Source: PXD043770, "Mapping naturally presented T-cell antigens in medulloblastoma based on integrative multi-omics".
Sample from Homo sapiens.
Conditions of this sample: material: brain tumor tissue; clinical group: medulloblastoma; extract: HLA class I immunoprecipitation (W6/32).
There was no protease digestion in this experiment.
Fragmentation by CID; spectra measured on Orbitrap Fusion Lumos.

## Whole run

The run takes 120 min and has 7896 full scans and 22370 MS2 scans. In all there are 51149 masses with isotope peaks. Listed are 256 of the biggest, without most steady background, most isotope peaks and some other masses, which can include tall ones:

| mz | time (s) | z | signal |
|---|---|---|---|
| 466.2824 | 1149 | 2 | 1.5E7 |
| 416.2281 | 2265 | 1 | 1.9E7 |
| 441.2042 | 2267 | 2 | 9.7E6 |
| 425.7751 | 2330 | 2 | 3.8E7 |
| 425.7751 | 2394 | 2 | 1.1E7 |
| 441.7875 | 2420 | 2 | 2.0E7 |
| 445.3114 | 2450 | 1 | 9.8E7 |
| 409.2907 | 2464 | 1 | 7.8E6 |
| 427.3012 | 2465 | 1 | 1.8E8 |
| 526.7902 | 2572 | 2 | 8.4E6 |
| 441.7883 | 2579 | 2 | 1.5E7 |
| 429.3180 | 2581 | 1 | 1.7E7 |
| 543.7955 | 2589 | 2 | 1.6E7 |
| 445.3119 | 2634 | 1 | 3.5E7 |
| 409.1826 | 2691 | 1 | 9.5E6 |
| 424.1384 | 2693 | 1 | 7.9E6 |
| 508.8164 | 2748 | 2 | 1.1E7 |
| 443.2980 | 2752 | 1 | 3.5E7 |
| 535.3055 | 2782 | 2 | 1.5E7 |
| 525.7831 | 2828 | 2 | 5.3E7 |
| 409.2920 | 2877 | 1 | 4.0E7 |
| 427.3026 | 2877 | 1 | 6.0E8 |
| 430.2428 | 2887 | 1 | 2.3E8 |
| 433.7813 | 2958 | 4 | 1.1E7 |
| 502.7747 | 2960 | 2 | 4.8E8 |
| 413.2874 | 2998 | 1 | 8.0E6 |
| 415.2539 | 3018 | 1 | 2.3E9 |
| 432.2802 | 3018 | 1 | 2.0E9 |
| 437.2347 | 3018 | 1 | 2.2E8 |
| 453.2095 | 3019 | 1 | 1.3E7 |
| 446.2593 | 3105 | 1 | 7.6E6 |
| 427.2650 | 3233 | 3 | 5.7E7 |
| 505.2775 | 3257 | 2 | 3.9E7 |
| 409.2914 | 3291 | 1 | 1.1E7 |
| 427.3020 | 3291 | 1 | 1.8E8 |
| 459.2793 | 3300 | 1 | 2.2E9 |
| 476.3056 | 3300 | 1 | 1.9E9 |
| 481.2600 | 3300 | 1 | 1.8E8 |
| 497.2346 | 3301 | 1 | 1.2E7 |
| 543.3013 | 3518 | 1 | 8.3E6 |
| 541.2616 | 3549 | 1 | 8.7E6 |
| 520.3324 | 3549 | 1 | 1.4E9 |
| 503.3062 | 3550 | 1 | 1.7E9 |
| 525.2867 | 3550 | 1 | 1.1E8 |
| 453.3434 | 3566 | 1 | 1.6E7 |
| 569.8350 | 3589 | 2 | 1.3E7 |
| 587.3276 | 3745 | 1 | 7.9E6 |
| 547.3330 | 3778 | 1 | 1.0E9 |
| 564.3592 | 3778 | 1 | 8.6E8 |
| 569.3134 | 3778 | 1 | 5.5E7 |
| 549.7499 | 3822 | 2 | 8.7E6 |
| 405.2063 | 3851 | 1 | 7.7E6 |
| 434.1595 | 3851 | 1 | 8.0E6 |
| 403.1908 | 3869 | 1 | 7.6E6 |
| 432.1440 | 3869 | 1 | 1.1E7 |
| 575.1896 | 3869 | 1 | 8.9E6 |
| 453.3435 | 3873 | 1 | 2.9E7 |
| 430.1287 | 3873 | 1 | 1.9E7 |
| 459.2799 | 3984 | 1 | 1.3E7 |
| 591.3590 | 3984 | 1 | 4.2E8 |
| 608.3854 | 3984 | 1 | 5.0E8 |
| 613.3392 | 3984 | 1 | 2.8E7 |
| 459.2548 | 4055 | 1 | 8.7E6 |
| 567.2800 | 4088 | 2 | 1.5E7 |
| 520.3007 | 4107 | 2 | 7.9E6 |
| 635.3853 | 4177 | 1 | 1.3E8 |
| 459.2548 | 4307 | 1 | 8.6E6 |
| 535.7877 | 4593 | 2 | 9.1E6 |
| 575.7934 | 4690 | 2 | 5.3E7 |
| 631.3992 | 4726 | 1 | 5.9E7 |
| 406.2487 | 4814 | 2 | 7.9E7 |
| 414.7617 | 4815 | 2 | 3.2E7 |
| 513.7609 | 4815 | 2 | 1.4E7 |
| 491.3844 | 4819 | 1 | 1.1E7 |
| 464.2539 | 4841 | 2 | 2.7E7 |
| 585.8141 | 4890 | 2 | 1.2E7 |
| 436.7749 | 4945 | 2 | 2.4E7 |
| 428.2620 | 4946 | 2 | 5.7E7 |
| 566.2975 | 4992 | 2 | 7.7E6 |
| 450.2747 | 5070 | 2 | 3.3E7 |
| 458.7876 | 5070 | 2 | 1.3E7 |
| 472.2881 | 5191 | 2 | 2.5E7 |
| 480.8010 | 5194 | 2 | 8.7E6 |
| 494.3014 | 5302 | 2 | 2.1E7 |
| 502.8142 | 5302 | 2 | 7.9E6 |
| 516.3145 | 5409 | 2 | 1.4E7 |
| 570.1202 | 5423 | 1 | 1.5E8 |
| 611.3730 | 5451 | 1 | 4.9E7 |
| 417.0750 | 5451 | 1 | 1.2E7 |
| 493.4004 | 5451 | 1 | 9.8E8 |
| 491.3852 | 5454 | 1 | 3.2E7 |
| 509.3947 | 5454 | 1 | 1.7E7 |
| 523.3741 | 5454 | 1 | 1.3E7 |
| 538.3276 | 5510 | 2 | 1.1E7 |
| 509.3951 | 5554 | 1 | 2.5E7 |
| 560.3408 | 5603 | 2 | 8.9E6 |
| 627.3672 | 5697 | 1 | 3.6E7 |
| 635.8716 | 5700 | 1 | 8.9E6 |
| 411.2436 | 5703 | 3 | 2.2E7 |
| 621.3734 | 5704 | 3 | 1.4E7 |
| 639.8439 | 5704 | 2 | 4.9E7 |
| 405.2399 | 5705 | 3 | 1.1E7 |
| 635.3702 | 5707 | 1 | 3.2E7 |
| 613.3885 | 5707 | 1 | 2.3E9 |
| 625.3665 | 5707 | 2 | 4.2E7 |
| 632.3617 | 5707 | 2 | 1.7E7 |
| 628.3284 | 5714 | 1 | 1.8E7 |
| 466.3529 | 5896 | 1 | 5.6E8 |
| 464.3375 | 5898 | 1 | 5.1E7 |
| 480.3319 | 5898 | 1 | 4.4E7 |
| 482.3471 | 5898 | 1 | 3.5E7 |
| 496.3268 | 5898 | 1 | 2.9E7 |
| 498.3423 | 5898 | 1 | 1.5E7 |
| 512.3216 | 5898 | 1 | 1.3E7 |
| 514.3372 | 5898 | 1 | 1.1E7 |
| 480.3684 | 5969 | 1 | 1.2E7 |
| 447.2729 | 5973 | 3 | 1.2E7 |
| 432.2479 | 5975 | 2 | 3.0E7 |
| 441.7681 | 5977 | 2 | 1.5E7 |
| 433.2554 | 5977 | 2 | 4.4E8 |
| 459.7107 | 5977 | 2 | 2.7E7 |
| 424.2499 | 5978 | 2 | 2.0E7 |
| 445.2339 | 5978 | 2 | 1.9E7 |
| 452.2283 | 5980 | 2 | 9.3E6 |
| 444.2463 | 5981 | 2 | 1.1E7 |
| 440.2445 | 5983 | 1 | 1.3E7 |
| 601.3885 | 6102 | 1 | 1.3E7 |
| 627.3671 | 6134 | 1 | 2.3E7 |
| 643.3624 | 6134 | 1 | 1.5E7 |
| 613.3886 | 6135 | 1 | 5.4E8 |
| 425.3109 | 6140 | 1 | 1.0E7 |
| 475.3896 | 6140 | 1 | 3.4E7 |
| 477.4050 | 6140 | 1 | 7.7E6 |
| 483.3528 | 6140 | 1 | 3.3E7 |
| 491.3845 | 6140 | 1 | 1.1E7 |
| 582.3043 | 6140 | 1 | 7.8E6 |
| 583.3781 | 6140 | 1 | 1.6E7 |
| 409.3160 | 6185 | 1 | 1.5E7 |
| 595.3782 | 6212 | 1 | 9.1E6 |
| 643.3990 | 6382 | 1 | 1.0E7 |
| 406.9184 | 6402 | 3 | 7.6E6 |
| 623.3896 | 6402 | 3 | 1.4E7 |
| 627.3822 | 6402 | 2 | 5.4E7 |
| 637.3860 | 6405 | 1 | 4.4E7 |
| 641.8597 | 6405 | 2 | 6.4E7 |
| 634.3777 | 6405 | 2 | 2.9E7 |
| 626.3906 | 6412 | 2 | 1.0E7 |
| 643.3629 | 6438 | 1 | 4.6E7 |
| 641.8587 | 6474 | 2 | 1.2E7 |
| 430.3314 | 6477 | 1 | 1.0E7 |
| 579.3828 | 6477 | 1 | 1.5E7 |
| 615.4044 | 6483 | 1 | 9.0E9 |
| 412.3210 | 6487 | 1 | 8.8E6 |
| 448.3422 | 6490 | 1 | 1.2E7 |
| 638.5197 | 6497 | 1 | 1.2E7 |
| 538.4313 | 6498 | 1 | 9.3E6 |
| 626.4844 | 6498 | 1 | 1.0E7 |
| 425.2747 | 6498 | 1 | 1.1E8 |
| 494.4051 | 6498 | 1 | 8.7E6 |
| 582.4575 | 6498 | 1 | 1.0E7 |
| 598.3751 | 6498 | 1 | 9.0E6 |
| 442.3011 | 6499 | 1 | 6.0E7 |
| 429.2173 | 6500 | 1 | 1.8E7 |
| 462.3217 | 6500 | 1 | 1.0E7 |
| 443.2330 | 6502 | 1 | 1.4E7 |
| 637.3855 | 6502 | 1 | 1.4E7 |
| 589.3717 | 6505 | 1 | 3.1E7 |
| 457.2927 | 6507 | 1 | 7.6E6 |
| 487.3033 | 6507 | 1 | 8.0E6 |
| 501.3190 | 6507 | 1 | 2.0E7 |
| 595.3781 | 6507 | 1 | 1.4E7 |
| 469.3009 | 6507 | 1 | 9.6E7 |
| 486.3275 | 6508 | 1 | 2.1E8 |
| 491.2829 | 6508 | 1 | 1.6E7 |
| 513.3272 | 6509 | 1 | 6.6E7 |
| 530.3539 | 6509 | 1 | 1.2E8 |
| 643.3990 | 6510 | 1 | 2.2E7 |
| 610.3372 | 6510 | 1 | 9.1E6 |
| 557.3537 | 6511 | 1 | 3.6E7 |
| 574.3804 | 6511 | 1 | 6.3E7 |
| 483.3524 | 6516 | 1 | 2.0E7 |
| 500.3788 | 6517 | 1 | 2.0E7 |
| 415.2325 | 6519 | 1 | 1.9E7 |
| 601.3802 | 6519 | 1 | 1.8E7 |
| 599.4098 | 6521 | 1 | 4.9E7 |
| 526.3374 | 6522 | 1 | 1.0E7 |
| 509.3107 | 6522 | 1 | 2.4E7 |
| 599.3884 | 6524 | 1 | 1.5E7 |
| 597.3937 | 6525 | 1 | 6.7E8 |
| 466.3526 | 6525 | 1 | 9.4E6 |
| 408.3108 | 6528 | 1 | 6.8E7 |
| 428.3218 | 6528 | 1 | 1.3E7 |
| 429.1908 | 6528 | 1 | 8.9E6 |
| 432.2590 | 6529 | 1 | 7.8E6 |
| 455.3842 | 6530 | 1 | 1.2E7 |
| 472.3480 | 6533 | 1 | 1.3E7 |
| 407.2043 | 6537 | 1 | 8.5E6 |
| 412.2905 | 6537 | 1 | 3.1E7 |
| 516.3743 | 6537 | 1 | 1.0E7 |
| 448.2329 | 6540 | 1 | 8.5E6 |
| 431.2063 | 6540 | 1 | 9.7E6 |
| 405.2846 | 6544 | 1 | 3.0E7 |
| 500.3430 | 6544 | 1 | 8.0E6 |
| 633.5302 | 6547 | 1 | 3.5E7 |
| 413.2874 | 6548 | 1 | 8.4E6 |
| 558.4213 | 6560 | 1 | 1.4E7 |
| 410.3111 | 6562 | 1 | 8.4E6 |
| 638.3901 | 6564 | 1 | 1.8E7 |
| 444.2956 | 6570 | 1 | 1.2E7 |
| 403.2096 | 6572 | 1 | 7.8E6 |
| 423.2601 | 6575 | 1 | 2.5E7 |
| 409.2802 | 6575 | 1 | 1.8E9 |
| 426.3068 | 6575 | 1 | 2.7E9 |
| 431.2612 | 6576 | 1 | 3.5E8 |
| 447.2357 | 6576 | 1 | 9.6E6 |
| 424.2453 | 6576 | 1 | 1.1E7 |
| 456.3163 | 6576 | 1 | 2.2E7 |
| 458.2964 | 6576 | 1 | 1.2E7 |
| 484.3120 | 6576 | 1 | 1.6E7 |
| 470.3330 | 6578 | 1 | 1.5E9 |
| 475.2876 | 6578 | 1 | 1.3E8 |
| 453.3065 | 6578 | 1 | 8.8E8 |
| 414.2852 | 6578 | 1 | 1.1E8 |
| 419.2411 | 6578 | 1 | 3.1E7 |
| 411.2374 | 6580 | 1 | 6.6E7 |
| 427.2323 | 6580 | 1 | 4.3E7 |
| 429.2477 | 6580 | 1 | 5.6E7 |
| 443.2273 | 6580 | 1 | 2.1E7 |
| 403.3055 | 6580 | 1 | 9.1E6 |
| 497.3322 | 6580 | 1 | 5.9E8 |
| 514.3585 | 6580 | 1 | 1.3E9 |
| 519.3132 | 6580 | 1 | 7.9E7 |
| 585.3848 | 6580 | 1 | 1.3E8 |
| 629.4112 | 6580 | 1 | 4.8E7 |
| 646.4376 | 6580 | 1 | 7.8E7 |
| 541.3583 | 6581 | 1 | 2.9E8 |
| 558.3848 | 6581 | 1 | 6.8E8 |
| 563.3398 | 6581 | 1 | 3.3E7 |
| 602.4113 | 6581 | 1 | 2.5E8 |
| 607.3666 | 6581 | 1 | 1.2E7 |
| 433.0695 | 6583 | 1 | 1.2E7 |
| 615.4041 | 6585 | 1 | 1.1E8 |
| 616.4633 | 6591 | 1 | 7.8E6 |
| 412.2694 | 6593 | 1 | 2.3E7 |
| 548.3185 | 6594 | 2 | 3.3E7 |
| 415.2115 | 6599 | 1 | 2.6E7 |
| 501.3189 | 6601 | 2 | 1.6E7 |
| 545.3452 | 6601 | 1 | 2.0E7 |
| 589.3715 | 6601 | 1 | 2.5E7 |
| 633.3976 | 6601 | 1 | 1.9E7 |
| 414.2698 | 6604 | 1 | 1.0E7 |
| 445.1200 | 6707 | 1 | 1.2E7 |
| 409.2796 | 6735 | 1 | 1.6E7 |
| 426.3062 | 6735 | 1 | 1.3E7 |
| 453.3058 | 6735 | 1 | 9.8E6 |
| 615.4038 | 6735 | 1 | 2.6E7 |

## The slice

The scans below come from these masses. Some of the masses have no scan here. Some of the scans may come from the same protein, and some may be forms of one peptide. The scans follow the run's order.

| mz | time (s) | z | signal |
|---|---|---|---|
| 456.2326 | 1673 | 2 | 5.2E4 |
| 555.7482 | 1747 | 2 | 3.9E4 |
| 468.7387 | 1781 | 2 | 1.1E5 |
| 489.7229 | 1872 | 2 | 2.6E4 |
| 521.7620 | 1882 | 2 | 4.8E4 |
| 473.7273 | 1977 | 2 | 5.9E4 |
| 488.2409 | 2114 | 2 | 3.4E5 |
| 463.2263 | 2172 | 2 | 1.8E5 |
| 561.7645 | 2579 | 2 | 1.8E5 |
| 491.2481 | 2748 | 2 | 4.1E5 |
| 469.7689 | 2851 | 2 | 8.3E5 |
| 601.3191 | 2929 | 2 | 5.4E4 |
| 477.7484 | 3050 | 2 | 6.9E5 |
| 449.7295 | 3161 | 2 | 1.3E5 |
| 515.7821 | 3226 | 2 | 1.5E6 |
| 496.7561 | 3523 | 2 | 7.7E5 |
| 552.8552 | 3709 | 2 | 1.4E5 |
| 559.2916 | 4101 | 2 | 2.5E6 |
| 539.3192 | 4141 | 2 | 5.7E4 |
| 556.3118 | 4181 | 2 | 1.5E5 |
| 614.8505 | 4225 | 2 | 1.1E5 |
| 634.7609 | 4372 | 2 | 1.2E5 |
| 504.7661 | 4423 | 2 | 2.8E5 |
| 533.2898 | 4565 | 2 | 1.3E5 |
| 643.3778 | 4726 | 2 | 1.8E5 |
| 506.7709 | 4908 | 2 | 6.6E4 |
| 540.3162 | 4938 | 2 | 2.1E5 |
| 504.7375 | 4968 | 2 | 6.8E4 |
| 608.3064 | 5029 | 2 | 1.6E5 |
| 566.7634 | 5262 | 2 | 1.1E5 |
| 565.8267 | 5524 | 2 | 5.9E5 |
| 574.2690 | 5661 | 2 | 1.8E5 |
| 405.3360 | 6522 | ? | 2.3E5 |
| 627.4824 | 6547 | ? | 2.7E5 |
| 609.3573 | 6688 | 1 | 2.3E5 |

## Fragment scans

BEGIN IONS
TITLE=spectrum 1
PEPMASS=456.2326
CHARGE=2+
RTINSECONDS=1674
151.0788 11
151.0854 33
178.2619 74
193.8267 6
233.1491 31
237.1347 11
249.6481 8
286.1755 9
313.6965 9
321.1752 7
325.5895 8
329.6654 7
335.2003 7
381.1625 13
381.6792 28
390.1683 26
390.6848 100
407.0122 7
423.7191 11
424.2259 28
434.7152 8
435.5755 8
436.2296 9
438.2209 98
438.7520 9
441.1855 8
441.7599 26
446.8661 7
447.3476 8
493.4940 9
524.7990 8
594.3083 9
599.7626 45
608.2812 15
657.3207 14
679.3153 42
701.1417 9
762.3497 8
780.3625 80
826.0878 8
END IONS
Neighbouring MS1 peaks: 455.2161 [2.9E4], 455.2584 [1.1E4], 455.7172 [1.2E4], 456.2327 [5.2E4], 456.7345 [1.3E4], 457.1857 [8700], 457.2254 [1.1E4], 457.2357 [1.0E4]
Fragment assignments: y2 +TL at 233.1491, b2 +HV at 237.1347, b4 +AQ at 436.2296, b6 +GD at 608.2812, b7 +A at 679.3153, b8 +T at 780.3625, b8++ at 390.6848, y3-H2O at 286.1755, y7-H2O at 657.3207, b8-H2O at 762.3497, b8-H2O++ at 381.6792
Suggested sequence: HVAQGDATL
Reliability: secure, 99%

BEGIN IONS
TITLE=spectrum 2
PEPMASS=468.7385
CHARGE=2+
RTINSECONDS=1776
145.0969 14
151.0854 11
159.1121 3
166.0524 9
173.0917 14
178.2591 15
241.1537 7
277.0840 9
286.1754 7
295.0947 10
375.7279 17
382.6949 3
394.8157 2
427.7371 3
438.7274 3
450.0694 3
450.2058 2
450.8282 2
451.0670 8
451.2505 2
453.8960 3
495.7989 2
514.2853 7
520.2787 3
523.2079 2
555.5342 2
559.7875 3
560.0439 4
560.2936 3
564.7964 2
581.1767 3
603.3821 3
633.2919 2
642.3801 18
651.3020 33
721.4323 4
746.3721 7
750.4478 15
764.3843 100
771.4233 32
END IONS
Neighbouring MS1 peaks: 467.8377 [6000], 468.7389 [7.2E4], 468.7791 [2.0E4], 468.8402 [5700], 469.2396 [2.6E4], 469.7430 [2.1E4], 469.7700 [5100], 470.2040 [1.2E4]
Fragment assignments: y1 +M[+15.9949] at 166.0524, y2 +E at 295.0947, y4 +EV at 523.2079, y5 +K at 651.3020, y6 +L at 764.3843, y6++ at 382.6949, b2 +TA at 173.0917, b3 +L at 286.1754, b6 +KEV at 642.3801, b7 +E at 771.4233, y2-H2O at 277.0840, y5-H2O at 633.2919, y6-H2O at 746.3721, a2 at 145.0969
Suggested sequence: TALKEVEM[+15.9949]
Reliability: secure, 99%

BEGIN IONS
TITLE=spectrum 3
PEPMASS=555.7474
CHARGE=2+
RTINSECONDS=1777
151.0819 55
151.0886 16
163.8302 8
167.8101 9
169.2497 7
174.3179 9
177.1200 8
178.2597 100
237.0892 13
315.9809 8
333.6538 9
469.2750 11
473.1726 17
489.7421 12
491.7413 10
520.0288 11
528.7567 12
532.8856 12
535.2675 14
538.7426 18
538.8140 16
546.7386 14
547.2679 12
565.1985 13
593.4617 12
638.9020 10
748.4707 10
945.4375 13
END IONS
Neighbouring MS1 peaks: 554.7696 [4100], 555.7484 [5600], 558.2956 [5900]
Fragment assignments: none made
Suggested sequence: no reliable match

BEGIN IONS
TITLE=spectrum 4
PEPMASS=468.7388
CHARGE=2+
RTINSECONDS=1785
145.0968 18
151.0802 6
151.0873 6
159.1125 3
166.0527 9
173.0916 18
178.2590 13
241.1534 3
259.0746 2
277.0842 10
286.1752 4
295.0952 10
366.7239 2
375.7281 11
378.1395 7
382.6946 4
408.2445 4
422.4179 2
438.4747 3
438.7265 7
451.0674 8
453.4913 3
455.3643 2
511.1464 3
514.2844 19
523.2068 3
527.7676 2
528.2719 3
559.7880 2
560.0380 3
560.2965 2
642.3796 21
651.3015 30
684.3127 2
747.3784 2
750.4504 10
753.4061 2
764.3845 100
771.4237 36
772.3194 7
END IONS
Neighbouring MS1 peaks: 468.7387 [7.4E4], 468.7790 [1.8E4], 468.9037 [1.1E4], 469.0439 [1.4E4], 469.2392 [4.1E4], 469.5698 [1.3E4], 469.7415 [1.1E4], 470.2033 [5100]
The same precursor as scan 2 and at about the same time. Shared peaks include scan 2's b6, b7, y1, y2, y4, y5, y6 and y6++.
Fragment assignments: y1 +M[+15.9949] at 166.0527, y2 +E at 295.0952, y4 +EV at 523.2068, y5 +K at 651.3015, y6 +L at 764.3845, y6++ at 382.6946, b2 +TA at 173.0916, b3 +L at 286.1752, b6 +KEV at 642.3796, b7 +E at 771.4237, y2-H2O at 277.0842, b7-H2O at 753.4061, a2 at 145.0968
Suggested sequence: TALKEVEM[+15.9949]
Reliability: secure, 99%

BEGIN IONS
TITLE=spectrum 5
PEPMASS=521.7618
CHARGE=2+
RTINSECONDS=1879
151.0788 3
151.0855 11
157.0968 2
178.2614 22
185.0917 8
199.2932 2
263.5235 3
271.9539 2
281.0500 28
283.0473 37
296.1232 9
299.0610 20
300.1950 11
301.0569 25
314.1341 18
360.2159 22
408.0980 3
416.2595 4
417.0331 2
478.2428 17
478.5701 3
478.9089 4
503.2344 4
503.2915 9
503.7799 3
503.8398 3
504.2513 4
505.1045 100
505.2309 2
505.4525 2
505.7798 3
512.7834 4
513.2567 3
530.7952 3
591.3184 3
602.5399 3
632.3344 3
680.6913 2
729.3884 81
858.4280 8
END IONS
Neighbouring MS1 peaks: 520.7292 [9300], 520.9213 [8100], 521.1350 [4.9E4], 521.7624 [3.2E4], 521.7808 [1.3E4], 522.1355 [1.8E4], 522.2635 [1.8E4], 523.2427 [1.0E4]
Fragment assignments: y4 at 416.2595, y5 +S at 503.2915, y6 +E at 632.3344, y7 +P at 729.3884, y8 +E at 858.4280, y9++ +P at 478.2428, b2 +SP at 185.0917, b3 +E at 314.1341, b3-H2O at 296.1232, a2 at 157.0968
Suggested sequence: SPEPESGRAL
Reliability: secure, 99%

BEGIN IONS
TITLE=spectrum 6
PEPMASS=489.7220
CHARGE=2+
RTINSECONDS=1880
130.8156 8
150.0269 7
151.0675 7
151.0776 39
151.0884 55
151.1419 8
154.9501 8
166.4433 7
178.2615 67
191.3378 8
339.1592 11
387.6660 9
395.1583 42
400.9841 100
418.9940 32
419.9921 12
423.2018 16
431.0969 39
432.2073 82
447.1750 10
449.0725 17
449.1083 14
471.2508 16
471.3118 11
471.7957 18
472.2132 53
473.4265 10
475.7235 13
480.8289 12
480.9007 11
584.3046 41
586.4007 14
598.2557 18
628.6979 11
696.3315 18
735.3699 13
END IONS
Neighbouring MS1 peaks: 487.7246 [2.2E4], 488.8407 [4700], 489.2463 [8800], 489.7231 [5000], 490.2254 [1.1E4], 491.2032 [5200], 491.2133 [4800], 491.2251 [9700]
Fragment assignments: none made
Suggested sequence: no confident match

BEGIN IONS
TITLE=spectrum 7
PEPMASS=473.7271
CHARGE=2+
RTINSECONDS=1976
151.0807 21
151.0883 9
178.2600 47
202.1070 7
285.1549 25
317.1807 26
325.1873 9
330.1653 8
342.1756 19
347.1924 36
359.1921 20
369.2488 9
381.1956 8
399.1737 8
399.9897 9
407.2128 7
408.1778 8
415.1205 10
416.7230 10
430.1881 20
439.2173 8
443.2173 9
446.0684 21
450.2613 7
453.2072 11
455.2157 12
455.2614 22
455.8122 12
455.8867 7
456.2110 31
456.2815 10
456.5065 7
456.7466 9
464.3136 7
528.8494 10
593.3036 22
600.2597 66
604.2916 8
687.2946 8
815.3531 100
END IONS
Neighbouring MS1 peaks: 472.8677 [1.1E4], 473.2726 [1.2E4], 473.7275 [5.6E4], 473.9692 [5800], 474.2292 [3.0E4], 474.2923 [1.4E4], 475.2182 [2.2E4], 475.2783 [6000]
Fragment assignments: y3 +SQL at 347.1924, y5 +QE at 604.2916, b6 at 600.2597, b7 +S at 687.2946, b8 +Q at 815.3531, y3-NH3 at 330.1653, b5-H2O at 453.2072
Suggested sequence: GPTSQESQL
Reliability: secure, 99%

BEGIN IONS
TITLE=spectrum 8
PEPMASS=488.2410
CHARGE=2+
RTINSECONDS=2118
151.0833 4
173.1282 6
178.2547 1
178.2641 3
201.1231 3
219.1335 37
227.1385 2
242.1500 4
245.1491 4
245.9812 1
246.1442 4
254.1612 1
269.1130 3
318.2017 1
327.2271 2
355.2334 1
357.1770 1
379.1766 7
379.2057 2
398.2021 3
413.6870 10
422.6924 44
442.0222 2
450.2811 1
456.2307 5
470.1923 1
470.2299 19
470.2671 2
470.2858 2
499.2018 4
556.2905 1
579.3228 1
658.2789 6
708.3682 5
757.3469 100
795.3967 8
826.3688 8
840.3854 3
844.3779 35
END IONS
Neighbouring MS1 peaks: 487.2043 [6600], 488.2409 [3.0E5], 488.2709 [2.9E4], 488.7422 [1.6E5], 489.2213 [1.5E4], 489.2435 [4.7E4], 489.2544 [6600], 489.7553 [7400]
Fragment assignments: y2 +SL at 219.1335, y3 +V at 318.2017, b2 +RP at 254.1612, b6 at 658.2789, b7 +V at 757.3469, b7++ at 379.1766, b8 +S at 844.3779, b8++ at 422.6924, y2-H2O at 201.1231, b8-H2O at 826.3688, b8-H2O++ at 413.6870
Suggested sequence: RPSDSDVSL
Reliability: secure, 99%

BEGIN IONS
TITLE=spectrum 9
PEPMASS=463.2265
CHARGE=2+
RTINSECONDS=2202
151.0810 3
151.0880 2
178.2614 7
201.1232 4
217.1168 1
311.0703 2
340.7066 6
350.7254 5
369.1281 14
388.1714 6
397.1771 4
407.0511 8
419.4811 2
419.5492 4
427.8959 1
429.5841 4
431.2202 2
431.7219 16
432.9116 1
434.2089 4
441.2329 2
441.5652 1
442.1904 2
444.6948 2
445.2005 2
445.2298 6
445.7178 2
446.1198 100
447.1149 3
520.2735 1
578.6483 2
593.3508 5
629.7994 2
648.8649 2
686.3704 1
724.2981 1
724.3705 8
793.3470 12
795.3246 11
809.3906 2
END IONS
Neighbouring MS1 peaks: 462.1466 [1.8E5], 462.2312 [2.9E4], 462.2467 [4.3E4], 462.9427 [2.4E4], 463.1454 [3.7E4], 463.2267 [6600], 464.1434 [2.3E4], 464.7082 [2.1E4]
Fragment assignments: none made
Suggested sequence: unknown

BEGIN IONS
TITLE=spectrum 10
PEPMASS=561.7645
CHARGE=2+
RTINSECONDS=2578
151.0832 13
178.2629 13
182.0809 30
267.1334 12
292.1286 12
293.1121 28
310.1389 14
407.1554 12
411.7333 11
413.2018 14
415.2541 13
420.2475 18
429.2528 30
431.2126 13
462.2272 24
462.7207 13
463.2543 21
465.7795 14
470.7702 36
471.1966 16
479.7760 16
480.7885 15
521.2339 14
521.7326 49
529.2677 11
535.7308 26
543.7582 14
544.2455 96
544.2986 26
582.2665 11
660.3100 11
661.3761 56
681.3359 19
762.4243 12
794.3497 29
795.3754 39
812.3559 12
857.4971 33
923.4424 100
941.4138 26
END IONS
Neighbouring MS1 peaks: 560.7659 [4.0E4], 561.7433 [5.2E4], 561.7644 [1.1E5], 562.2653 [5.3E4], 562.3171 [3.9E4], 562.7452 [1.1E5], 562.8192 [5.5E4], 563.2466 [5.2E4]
Fragment assignments: y1 +Y at 182.0809, y2 +Q at 310.1389, y5 +HVN at 660.3100, y2-H2O at 292.1286, y2-NH3 at 293.1121, y3-NH3 at 407.1554, b5-H2O at 582.2665, b6-H2O at 681.3359, b7-H2O at 795.3754, b8-H2O at 923.4424, b8-H2O++ at 462.2272, b8-NH3++ at 462.7207
Suggested sequence: EAYVHVNQY
Reliability: probable, 90%

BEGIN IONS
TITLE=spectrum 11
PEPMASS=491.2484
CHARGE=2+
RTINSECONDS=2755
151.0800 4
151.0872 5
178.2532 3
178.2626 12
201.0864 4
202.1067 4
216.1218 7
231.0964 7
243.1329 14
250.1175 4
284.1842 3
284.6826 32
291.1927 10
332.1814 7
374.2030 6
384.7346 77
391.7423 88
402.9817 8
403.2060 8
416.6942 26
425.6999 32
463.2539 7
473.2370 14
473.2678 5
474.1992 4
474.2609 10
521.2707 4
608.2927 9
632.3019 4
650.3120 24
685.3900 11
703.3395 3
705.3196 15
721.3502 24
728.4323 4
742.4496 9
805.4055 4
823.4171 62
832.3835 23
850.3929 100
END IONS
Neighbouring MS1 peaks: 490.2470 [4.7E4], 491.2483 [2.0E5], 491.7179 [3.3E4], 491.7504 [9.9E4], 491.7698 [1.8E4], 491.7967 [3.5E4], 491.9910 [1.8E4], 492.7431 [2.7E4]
Fragment assignments: y3 +AEL at 332.1814, y5 +FE at 608.2927, y7 +SK at 823.4171, b4 at 374.2030, b5 +F at 521.2707, b6 +E at 650.3120, b7 +A at 721.3502, b8 +E at 850.3929, b8++ at 425.6999, y2-H2O at 243.1329, y7-H2O at 805.4055, y7-H2O++ at 403.2060, b6-H2O at 632.3019, b7-H2O at 703.3395, b8-H2O at 832.3835, b8-H2O++ at 416.6942, internal-EA at 201.0864
Suggested sequence: SASKFEAEL
Reliability: secure, 99%

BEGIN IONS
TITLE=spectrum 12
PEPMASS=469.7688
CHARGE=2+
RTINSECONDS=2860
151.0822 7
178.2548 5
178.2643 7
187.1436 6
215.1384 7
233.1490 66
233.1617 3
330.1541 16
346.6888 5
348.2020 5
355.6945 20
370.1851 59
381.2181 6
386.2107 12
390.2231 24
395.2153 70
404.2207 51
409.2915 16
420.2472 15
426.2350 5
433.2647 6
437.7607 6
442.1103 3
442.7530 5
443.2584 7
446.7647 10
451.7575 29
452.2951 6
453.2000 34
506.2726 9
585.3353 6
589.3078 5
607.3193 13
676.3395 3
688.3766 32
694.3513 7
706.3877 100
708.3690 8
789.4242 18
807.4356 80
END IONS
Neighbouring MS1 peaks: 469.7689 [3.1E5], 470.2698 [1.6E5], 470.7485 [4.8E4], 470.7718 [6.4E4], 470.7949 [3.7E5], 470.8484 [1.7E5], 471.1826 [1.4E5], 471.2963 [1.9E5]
Fragment assignments: y2 +TL at 233.1490, y4 +TV at 433.2647, b3 +LPH at 348.2020, b5 +SA at 506.2726, b6 +T at 607.3193, b7 +V at 706.3877, b8 +T at 807.4356, b8++ at 404.2207, y2-H2O at 215.1384, y7-H2O++ at 355.6945, b6-H2O at 589.3078, b7-H2O at 688.3766, b8-H2O at 789.4242, b8-H2O++ at 395.2153
Suggested sequence: LPHSATVTL
Reliability: secure, 99%

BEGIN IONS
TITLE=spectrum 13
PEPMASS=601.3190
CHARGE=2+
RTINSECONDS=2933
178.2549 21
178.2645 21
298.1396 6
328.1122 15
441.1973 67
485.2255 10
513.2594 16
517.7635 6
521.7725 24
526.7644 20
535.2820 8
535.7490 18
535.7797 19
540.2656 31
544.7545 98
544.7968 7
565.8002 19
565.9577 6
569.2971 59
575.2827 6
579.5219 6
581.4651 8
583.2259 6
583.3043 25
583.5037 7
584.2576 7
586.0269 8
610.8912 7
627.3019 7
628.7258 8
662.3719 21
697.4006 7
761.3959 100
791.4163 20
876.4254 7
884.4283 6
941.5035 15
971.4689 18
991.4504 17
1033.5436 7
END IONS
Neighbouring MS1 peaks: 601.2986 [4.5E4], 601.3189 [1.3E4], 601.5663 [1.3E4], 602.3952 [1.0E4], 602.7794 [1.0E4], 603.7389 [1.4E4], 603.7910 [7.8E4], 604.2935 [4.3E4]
Fragment assignments: y6 at 662.3719, y7 +E at 791.4163, y9 +EL at 1033.5436, y10++ +P at 565.8002, b3 +APE at 298.1396, b5 +LE at 540.2656, b6 +S at 627.3019, b8 +KE at 884.4283, b9 +S at 971.4689, b10-H2O++ at 526.7644
Suggested sequence: APELESKESVL
Reliability: secure, 99%
Likely interfering peptide: LPDDPRQM[+15.9949]TL [z=2] - b4 at 441.1973, y6 at 761.3959, y7 at 876.4254, y8 at 991.4504

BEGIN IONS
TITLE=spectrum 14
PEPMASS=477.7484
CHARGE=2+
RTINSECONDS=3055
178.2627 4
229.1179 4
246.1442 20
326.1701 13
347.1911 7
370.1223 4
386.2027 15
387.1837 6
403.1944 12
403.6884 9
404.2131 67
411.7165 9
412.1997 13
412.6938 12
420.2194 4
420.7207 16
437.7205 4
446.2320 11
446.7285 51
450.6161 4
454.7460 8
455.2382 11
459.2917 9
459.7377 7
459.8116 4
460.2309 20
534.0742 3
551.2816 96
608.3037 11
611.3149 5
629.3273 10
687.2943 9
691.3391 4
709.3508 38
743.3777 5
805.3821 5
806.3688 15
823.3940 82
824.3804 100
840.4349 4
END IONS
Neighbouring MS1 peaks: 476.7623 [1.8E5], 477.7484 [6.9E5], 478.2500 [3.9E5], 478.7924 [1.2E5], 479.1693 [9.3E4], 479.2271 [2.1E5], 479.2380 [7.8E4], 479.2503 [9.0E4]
Fragment assignments: y2 +NL at 246.1442, y3 +T at 347.1911, y4 +G at 404.2131, y6 +PQ at 629.3273, b3 +IPD at 326.1701, b5 +PQ at 551.2816, b6 +G at 608.3037, b7 +T at 709.3508, b8 +N at 823.3940, y2-NH3 at 229.1179, y4-H2O at 386.2027, y4-NH3 at 387.1837, y6-H2O at 611.3149, y8-NH3 at 824.3804, b7-H2O at 691.3391, b8-H2O at 805.3821, b8-NH3 at 806.3688
Suggested sequence: IPDPQGTNL
Reliability: secure, 98%

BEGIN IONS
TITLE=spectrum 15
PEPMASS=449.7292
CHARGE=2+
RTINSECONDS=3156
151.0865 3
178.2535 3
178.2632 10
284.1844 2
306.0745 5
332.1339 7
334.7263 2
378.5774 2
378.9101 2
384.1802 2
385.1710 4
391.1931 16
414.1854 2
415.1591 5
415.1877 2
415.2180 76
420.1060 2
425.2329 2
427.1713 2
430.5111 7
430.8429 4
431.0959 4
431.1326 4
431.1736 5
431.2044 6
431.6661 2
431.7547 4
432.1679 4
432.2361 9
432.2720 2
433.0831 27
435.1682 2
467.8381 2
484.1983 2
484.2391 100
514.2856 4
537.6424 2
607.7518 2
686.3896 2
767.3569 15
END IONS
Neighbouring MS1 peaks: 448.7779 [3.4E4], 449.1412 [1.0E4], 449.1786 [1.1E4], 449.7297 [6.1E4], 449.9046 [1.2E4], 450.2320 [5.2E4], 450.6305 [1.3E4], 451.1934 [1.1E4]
Fragment assignments: y4 at 415.2180, y5 +V at 514.2856, b4 at 385.1710, b5 +V at 484.2391, b8 +GPE at 767.3569
Suggested sequence: SPEAVGPEL
Reliability: probable, 90%

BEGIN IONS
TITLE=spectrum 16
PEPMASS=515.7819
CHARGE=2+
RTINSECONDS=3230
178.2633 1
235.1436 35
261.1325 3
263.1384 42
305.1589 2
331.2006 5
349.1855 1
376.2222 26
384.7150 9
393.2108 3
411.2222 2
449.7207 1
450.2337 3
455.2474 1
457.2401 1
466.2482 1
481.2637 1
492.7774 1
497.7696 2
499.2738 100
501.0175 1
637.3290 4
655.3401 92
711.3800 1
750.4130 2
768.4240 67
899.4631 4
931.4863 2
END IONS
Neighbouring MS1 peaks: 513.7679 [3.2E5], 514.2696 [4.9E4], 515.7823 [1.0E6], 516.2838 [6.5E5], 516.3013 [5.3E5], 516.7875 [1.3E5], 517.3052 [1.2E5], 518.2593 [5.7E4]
Fragment assignments: y4 at 457.2401, y6 +PT at 655.3401, y7 +L at 768.4240, y7++ at 384.7150, y8 +Y at 931.4863, y8++ at 466.2482, b2 +VY at 263.1384, b3 +L at 376.2222, b6 +PTH at 711.3800, b8 +TS at 899.4631, b8++ at 450.2337, y6-H2O at 637.3290, y7-H2O at 750.4130, a2 at 235.1436
Suggested sequence: VYLPTHTSL
Reliability: secure, 99%

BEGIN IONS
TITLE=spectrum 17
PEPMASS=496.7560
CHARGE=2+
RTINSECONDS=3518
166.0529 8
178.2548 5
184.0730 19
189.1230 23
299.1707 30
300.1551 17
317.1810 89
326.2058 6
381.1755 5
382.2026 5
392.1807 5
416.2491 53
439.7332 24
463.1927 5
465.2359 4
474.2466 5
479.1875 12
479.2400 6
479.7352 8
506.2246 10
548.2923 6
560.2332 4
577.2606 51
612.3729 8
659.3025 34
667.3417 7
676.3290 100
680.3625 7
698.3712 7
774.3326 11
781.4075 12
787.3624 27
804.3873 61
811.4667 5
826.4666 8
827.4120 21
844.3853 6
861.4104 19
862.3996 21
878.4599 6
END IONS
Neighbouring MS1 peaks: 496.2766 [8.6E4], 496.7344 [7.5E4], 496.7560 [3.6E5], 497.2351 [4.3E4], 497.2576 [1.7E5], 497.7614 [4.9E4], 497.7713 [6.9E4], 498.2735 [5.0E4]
Fragment assignments: y2 +GL at 189.1230, y3 +Q at 317.1810, y4 +V at 416.2491, b3 +IYD at 392.1807, b4 +N at 506.2246, b5 +A at 577.2606, b6 +V at 676.3290, b7 +Q at 804.3873, b8 +G at 861.4104, y3-H2O at 299.1707, y3-NH3 at 300.1551, y8-NH3 at 862.3996, b5-NH3 at 560.2332, b6-NH3 at 659.3025, b7-NH3 at 787.3624, b8-NH3 at 844.3853
Suggested sequence: IYDNAVQGL
Reliability: secure, 99%

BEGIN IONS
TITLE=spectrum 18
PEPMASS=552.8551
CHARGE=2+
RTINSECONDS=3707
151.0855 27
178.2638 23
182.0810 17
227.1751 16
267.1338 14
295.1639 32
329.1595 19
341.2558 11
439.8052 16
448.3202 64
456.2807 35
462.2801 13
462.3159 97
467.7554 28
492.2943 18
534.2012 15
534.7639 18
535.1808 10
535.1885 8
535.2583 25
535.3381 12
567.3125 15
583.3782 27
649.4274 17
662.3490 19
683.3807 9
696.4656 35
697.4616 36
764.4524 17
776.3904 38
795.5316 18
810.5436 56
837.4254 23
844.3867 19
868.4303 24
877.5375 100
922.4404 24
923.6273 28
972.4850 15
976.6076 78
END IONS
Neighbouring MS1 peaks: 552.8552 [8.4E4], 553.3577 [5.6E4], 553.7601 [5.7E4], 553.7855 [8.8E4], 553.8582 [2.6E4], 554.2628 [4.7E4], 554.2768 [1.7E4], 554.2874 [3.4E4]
Fragment assignments: y1 +Y at 182.0810, y2 +L at 295.1639, y5 +KLL at 649.4274, y6 +D at 764.4524, y7 +L at 877.5375, y8 +V at 976.6076, b3 +KVL at 341.2558, b4 +D at 456.2807, b6 +KL at 697.4616, b7 +L at 810.5436, b8 +L at 923.6273, b8++ at 462.3159, internal-LL at 227.1751
Suggested sequence: KVLDKLLLY
Reliability: secure, 99%

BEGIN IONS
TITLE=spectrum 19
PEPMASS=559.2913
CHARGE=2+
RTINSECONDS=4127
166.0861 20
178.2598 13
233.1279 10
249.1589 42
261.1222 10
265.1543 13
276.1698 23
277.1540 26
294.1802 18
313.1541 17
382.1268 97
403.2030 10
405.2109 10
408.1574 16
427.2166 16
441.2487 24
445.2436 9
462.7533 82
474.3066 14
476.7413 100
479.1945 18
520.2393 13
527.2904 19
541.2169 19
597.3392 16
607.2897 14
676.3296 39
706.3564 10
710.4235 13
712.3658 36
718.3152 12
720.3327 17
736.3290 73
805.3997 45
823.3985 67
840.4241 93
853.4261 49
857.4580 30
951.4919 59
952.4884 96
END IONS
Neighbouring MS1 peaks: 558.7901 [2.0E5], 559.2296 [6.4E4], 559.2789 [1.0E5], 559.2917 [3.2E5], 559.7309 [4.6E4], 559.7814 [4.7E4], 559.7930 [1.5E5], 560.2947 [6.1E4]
Fragment assignments: y1 +F at 166.0861, y2 +V at 265.1543, y6 at 710.4235, y7 +M[+15.9949] at 857.4580, b2 +PY at 261.1222, b3 +M[+15.9949] at 408.1574, b4 +A at 479.1945, b5 +K at 607.2897, b7 +FV at 853.4261, b7++ at 427.2166, b8 +V at 952.4884, y7-NH3 at 840.4241, a2 at 233.1279, p-CH4SO++ at 527.2904, internal-KFVV at 474.3066
Suggested sequence: PYM[+15.9949]AKFVVF
Reliability: secure, 99%
Likely interfering peptide: LYQDGVFKF [z=2] - b2 at 277.1540, y2 at 294.1802, b3 at 405.2109, y3 at 441.2487, b4 at 520.2393, y5 at 597.3392, b6 at 676.3296, y6 at 712.3658, b7 at 823.3985, b8 at 951.4919

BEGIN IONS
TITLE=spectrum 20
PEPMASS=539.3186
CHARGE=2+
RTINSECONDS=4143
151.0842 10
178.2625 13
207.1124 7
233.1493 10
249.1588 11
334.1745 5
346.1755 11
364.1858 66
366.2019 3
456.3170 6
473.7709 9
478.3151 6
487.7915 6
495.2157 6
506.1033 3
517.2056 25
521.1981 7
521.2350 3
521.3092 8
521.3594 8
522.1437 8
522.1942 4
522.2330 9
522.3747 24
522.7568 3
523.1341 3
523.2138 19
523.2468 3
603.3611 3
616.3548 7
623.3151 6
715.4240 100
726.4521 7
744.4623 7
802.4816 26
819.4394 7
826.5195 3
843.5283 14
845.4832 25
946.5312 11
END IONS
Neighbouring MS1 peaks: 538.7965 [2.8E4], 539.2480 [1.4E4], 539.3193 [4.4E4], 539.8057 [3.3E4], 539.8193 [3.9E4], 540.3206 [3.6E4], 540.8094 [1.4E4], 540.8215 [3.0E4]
Fragment assignments: y2 +TL at 233.1493, y6 at 744.4623, y7 +V at 843.5283, b3 +AYV at 334.1745, b5 +LR at 603.3611, b7 +LE at 845.4832, b8 +T at 946.5312, b8++ at 473.7709, y6-H2O at 726.4521, a2 at 207.1124
Suggested sequence: AYVLRLETL
Reliability: secure, 99%
Likely interfering peptide: IYFQAPVKI [z=2] - y4 at 456.3170, b5 at 623.3151, y7 at 802.4816, b7 at 819.4394

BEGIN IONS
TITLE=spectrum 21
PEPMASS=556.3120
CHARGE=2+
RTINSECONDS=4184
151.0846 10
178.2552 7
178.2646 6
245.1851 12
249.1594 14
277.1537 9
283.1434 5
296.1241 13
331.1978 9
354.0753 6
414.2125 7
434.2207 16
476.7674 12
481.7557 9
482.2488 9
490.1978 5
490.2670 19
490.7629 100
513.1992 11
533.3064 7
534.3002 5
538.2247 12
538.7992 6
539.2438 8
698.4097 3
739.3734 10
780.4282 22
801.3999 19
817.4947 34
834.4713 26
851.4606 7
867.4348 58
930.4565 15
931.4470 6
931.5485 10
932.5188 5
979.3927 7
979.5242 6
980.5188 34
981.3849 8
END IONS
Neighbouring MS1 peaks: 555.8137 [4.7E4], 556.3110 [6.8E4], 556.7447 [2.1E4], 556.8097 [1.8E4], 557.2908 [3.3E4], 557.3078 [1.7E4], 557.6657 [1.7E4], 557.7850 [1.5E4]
Fragment assignments: y2 +LL at 245.1851, y6 at 698.4097, b2 +IY at 277.1537, b3 +H at 414.2125, b6 +PDI at 739.3734, b7 +Q at 867.4348, b7++ at 434.2207, b8 +L at 980.5188, b8++ at 490.7629, b8-H2O++ at 481.7557, b8-NH3++ at 482.2488, a2 at 249.1594
Suggested sequence: IYHPDIQLL
Reliability: secure, 99%
Likely interfering peptide: IYDKFIAQL [z=2] - y3 at 331.1978, b6 at 780.4282, y7 at 834.4713, b7 at 851.4606, b8 at 979.5242

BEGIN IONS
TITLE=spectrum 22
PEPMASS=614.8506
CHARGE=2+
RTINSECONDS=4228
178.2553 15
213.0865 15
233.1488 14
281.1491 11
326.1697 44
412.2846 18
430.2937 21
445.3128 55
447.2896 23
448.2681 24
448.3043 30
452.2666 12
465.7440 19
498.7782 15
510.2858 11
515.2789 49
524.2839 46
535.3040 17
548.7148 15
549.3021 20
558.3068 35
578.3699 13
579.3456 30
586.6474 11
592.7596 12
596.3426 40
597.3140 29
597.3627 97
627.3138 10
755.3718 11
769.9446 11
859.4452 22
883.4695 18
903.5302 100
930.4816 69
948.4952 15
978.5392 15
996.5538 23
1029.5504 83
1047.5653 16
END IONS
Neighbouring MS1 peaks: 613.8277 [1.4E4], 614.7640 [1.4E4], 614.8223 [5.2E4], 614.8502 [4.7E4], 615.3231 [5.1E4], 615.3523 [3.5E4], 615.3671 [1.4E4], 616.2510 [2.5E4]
Fragment assignments: y2 +TL at 233.1488, y8 at 903.5302, y8++ at 452.2666, y10++ +PD at 558.3068, b3 +LPD at 326.1697, b6 +PGF at 627.3138, b7 +Q at 755.3718, b8 +K at 883.4695, b9 +I at 996.5538, b9++ at 498.7782, b10++ +T at 549.3021, b9-H2O at 978.5392
Suggested sequence: LPDPGFQKITL
Reliability: secure, 99%

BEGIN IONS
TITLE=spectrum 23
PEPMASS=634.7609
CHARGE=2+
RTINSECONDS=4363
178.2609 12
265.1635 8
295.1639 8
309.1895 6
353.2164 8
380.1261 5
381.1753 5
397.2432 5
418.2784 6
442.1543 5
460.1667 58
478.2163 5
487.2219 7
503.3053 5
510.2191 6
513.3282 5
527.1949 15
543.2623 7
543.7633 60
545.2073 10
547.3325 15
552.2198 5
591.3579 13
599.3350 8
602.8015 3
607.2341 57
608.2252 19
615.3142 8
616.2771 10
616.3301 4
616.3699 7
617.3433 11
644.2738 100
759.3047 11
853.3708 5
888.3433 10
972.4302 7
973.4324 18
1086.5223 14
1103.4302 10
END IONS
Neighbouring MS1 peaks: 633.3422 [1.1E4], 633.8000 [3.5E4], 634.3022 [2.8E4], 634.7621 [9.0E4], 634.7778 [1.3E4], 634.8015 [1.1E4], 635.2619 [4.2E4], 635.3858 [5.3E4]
Fragment assignments: y3 +NTF at 381.1753, y4 +E at 510.2191, b4 at 545.2073, b5 +V at 644.2738, b6 +D at 759.3047, b7 +E at 888.3433, b9 +NT at 1103.4302, y5-H2O at 607.2341, y5-NH3 at 608.2252, y7-H2O at 853.3708, b3-H2O at 380.1261, b4-H2O at 527.1949, a5 at 616.2771, internal-DENT at 460.1667
Suggested sequence: SYM[+15.9949]FVDENTF
Reliability: secure, 99%

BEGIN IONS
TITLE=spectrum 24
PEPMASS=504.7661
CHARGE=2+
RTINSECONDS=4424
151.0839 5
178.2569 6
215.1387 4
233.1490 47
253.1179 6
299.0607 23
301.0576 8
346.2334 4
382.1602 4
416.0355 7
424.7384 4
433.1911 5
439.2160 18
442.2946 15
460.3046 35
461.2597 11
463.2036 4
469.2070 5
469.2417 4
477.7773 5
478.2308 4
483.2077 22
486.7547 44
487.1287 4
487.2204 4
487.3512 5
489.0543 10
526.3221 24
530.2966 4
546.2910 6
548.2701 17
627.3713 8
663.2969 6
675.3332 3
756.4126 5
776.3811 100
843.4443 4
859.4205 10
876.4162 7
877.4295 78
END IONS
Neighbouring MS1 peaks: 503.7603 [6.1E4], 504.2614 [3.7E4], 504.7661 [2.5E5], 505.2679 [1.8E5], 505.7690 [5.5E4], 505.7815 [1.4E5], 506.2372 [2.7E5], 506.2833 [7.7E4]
Fragment assignments: y2 +SF at 253.1179, y3 +E at 382.1602, y4 +T at 483.2077, b5 at 526.3221, b6 +T at 627.3713, b7 +E at 756.4126, b8 +S at 843.4443, y8-H2O at 877.4295
Suggested sequence: IAVEITESF
Reliability: secure, 99%

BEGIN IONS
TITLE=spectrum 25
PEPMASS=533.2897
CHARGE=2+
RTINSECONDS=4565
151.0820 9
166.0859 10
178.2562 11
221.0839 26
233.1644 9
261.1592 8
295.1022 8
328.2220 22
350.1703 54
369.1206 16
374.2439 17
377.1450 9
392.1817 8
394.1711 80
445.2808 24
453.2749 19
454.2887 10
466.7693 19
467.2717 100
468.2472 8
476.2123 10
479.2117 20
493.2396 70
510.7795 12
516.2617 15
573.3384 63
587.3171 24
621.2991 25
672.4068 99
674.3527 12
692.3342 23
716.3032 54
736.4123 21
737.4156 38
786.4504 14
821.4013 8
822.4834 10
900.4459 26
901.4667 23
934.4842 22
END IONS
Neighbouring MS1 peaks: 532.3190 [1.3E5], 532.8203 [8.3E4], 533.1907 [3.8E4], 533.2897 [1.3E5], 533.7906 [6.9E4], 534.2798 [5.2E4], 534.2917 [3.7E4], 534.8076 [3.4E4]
Fragment assignments: y1 +F at 166.0859, y3 +NN at 394.1711, y4 +V at 493.2396, y5 +Q at 621.2991, y6 +A at 692.3342, b2 +IF at 261.1592, b3 +I at 374.2439, b4 +A at 445.2808, b5 +Q at 573.3384, b6 +V at 672.4068, b7 +N at 786.4504, y3-NH3 at 377.1450, y4-NH3 at 476.2123, a2 at 233.1644
Suggested sequence: IFIAQVNNF
Reliability: secure, 99%
Likely interfering peptide: LPTFQSPEF [z=2] - y3 at 392.1817, y4 at 479.2117, b5 at 587.3171, b6 at 674.3527, b8 at 900.4459

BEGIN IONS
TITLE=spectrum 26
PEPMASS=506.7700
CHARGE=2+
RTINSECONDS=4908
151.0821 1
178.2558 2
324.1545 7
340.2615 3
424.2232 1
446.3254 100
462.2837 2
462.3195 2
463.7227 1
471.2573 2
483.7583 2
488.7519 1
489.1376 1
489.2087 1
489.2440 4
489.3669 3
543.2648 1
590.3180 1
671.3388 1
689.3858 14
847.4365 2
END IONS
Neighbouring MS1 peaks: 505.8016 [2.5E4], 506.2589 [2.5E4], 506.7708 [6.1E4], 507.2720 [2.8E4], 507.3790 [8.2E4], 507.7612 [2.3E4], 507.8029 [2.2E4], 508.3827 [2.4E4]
Fragment assignments: y3 +ASF at 324.1545, b5 at 590.3180, b6 +V at 689.3858
Suggested sequence: IYELAVASF
Reliability: probable, 90%

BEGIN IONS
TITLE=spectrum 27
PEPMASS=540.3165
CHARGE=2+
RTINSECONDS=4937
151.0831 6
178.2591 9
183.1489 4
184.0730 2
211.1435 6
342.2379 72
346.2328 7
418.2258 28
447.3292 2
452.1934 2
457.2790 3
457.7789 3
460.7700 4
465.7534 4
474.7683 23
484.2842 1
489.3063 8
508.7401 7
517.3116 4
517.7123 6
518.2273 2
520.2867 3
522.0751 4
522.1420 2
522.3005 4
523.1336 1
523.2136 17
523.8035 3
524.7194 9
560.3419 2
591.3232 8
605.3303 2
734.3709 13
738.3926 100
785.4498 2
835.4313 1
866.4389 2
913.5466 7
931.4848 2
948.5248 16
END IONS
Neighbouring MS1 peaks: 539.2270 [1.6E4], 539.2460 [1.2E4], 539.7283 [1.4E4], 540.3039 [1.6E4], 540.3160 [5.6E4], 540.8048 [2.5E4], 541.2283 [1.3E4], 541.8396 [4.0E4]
Fragment assignments: y3 +PLL at 342.2379, y4 +F at 489.3063, y5 +A at 560.3419, b4 at 520.2867, b5 +A at 591.3232, b6 +F at 738.3926, b7++ +P at 418.2258, b8 +L at 948.5248, b8++ at 474.7683, internal-PL-CO at 183.1489, internal-PL at 211.1435
Suggested sequence: RYSIAFPLL
Reliability: secure, 99%

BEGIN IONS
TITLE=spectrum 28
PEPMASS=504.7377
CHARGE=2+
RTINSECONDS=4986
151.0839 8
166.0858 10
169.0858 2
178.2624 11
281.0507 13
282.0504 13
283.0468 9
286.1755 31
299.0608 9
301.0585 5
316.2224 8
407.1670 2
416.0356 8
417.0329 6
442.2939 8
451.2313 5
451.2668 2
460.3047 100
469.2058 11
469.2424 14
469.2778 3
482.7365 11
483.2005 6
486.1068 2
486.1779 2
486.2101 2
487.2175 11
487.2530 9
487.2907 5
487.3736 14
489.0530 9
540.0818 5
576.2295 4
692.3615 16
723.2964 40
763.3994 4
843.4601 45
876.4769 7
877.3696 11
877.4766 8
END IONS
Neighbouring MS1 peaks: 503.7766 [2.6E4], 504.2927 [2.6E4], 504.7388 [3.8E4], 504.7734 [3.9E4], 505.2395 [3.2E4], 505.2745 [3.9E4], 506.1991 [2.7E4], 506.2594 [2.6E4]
Fragment assignments: y3 +PGL at 286.1755, b5 at 576.2295, b6 +F at 723.2964, b8 +PG at 877.3696
Suggested sequence: FPDTDFPGL
Reliability: probable, 90%

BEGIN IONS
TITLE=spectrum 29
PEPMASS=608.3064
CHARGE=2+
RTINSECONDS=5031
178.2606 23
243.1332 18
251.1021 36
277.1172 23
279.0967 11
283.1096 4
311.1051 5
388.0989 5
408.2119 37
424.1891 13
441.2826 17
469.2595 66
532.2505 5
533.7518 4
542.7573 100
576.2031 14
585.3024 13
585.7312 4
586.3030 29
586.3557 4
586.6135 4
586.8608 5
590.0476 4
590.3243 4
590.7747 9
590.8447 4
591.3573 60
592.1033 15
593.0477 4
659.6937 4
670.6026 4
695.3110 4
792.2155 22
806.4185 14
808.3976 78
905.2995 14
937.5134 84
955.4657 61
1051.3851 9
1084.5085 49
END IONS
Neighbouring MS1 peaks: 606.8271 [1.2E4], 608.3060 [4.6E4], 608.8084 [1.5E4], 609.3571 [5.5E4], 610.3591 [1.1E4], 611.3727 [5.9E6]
Fragment assignments: y3 +FEI at 408.2119, y7 at 937.5134, y7++ at 469.2595, b2 +DY at 279.0967, b4 +PR at 532.2505, b5 +Y at 695.3110, b6 +L at 808.3976, b7 +F at 955.4657, b8 +E at 1084.5085, b8++ at 542.7573, y2-H2O at 243.1332, b8-H2O++ at 533.7518, a2 at 251.1021, internal-FE at 277.1172, internal-PRYLFE at 806.4185
Suggested sequence: DYPRYLFEI
Reliability: secure, 99%

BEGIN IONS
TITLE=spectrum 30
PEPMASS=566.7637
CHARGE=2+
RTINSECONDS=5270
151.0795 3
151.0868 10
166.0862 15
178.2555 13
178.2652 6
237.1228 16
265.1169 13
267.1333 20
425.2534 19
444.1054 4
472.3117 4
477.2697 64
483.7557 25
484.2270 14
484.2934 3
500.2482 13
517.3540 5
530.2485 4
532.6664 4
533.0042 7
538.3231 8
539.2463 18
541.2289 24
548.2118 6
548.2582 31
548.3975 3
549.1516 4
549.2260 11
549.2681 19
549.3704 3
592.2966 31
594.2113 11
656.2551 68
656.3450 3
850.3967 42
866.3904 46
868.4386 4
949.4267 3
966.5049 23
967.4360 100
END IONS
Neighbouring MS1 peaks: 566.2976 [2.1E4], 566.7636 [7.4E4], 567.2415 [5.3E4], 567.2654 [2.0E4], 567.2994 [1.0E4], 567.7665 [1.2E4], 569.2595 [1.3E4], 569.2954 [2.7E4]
Fragment assignments: y1 +F at 166.0862, y2 +T at 267.1333, y4 +PL at 477.2697, y5 +D at 592.2966, b2 +TY at 265.1169, b4 +FE at 541.2289, b5 +D at 656.2551, b7 +PL at 866.3904, b8 +T at 967.4360, y7-H2O at 850.3967, b8-H2O at 949.4267, a2 at 237.1228
Suggested sequence: TYFEDPLTF
Reliability: secure, 99%

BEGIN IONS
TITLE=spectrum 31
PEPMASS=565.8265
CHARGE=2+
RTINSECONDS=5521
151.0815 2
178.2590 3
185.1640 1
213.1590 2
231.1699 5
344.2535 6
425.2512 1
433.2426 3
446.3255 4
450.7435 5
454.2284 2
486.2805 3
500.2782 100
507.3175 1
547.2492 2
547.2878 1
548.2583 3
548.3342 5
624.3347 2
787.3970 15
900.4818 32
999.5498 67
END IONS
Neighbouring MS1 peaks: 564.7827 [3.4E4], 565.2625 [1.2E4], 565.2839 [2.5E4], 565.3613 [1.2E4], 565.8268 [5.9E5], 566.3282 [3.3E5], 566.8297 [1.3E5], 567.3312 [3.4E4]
Fragment assignments: y2 +VL at 231.1699, y3 +L at 344.2535, y4 +Y at 507.3175, b4 at 454.2284, b6 +LG at 624.3347, b7 +Y at 787.3970, b8 +L at 900.4818, b9 +V at 999.5498, y2-H2O at 213.1590, internal-GYLV at 433.2426
Suggested sequence: IPDQLGYLVL
Reliability: secure, 99%

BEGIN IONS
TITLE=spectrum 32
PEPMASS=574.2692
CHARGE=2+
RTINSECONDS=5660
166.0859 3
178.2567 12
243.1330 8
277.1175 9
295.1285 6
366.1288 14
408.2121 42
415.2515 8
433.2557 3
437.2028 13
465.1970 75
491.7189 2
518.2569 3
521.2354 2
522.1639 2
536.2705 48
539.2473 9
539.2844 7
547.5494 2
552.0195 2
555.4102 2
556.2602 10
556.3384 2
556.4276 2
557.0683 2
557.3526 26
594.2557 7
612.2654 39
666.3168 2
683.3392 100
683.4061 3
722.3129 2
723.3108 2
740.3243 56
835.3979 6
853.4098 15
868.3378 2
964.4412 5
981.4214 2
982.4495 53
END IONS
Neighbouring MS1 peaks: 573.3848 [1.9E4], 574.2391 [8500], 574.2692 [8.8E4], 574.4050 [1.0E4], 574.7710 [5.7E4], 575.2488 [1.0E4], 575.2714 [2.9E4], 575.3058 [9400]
Fragment assignments: y1 +F at 166.0859, y2 +E at 295.1285, y3 +L at 408.2121, y4 +Q at 536.2705, y5 +F at 683.3392, b3 +SYD at 366.1288, b4 +V at 465.1970, b5 +F at 612.2654, b6 +Q at 740.3243, b7 +L at 853.4098, b8 +E at 982.4495, y2-H2O at 277.1175, y4-H2O at 518.2569, y5-NH3 at 666.3168, b5-H2O at 594.2557, b6-H2O at 722.3129, b7-H2O at 835.3979, b8-H2O at 964.4412, a4 at 437.2028, internal-LE at 243.1330
Suggested sequence: SYDVFQLEF
Reliability: secure, 99%

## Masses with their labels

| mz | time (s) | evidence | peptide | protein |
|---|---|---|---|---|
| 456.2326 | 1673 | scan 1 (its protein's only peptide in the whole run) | HVAQGDATL | BOD1L1 (rests on one peptide) |
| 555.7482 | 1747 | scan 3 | unlabelled | - |
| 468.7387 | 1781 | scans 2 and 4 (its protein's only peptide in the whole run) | TALKEVEM[+15.9949] | PREX2 (rests on one peptide) |
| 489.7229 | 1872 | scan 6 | unlabelled | - |
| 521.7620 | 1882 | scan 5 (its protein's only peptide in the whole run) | SPEPESGRAL | A1BG (rests on one peptide) |
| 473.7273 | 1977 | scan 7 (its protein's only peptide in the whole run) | GPTSQESQL | INTS12 (rests on one peptide) |
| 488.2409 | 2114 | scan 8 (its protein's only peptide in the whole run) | RPSDSDVSL | CACNB1 (or a close relative) (rests on one peptide) |
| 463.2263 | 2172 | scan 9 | unlabelled | - |
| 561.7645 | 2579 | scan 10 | EAYVHVNQY | COPB1 |
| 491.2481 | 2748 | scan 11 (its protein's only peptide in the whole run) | SASKFEAEL | EFHD1 (rests on one peptide) |
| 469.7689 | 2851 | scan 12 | LPHSATVTL | TBC1D22A |
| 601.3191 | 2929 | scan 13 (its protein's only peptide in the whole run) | APELESKESVL | SLC1A4 (rests on one peptide) |
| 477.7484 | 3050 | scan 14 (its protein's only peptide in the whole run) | IPDPQGTNL | PTGS1 (rests on one peptide) |
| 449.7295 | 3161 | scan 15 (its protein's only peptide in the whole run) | SPEAVGPEL | PWWP2A (rests on one peptide) |
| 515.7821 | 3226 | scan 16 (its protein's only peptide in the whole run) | VYLPTHTSL | MYLIP (rests on one peptide) |
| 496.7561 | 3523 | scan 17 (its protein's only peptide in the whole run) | IYDNAVQGL | LRRC59 (rests on one peptide) |
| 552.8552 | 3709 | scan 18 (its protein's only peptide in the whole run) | KVLDKLLLY | SRRT (rests on one peptide) |
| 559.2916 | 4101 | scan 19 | PYM[+15.9949]AKFVVF | ANK2 (or a close relative) |
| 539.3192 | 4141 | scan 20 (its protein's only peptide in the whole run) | AYVLRLETL | PNMA2 (rests on one peptide) |
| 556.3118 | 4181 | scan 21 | IYHPDIQLL | VPS13C |
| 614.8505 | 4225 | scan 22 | LPDPGFQKITL | PARP12 |
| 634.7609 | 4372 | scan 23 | SYM[+15.9949]FVDENTF | RTL8A (or a close relative) |
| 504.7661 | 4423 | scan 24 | IAVEITESF | KIF1B |
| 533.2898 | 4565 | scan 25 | IFIAQVNNF | SLC1A3 |
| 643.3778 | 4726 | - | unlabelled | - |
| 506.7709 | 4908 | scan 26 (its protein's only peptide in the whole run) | IYELAVASF | COX7A2 (rests on one peptide) |
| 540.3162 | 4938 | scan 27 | RYSIAFPLL | NCKAP1 |
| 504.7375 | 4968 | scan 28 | FPDTDFPGL | PADI4 |
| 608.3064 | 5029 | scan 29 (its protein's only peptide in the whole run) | DYPRYLFEI | BLTP2 (rests on one peptide) |
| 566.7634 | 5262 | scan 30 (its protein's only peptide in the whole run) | TYFEDPLTF | CYP46A1 (rests on one peptide) |
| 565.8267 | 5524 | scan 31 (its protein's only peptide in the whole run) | IPDQLGYLVL | LAMTOR4 (rests on one peptide) |
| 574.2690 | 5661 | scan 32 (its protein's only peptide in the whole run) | SYDVFQLEF | FSCN1 (rests on one peptide) |
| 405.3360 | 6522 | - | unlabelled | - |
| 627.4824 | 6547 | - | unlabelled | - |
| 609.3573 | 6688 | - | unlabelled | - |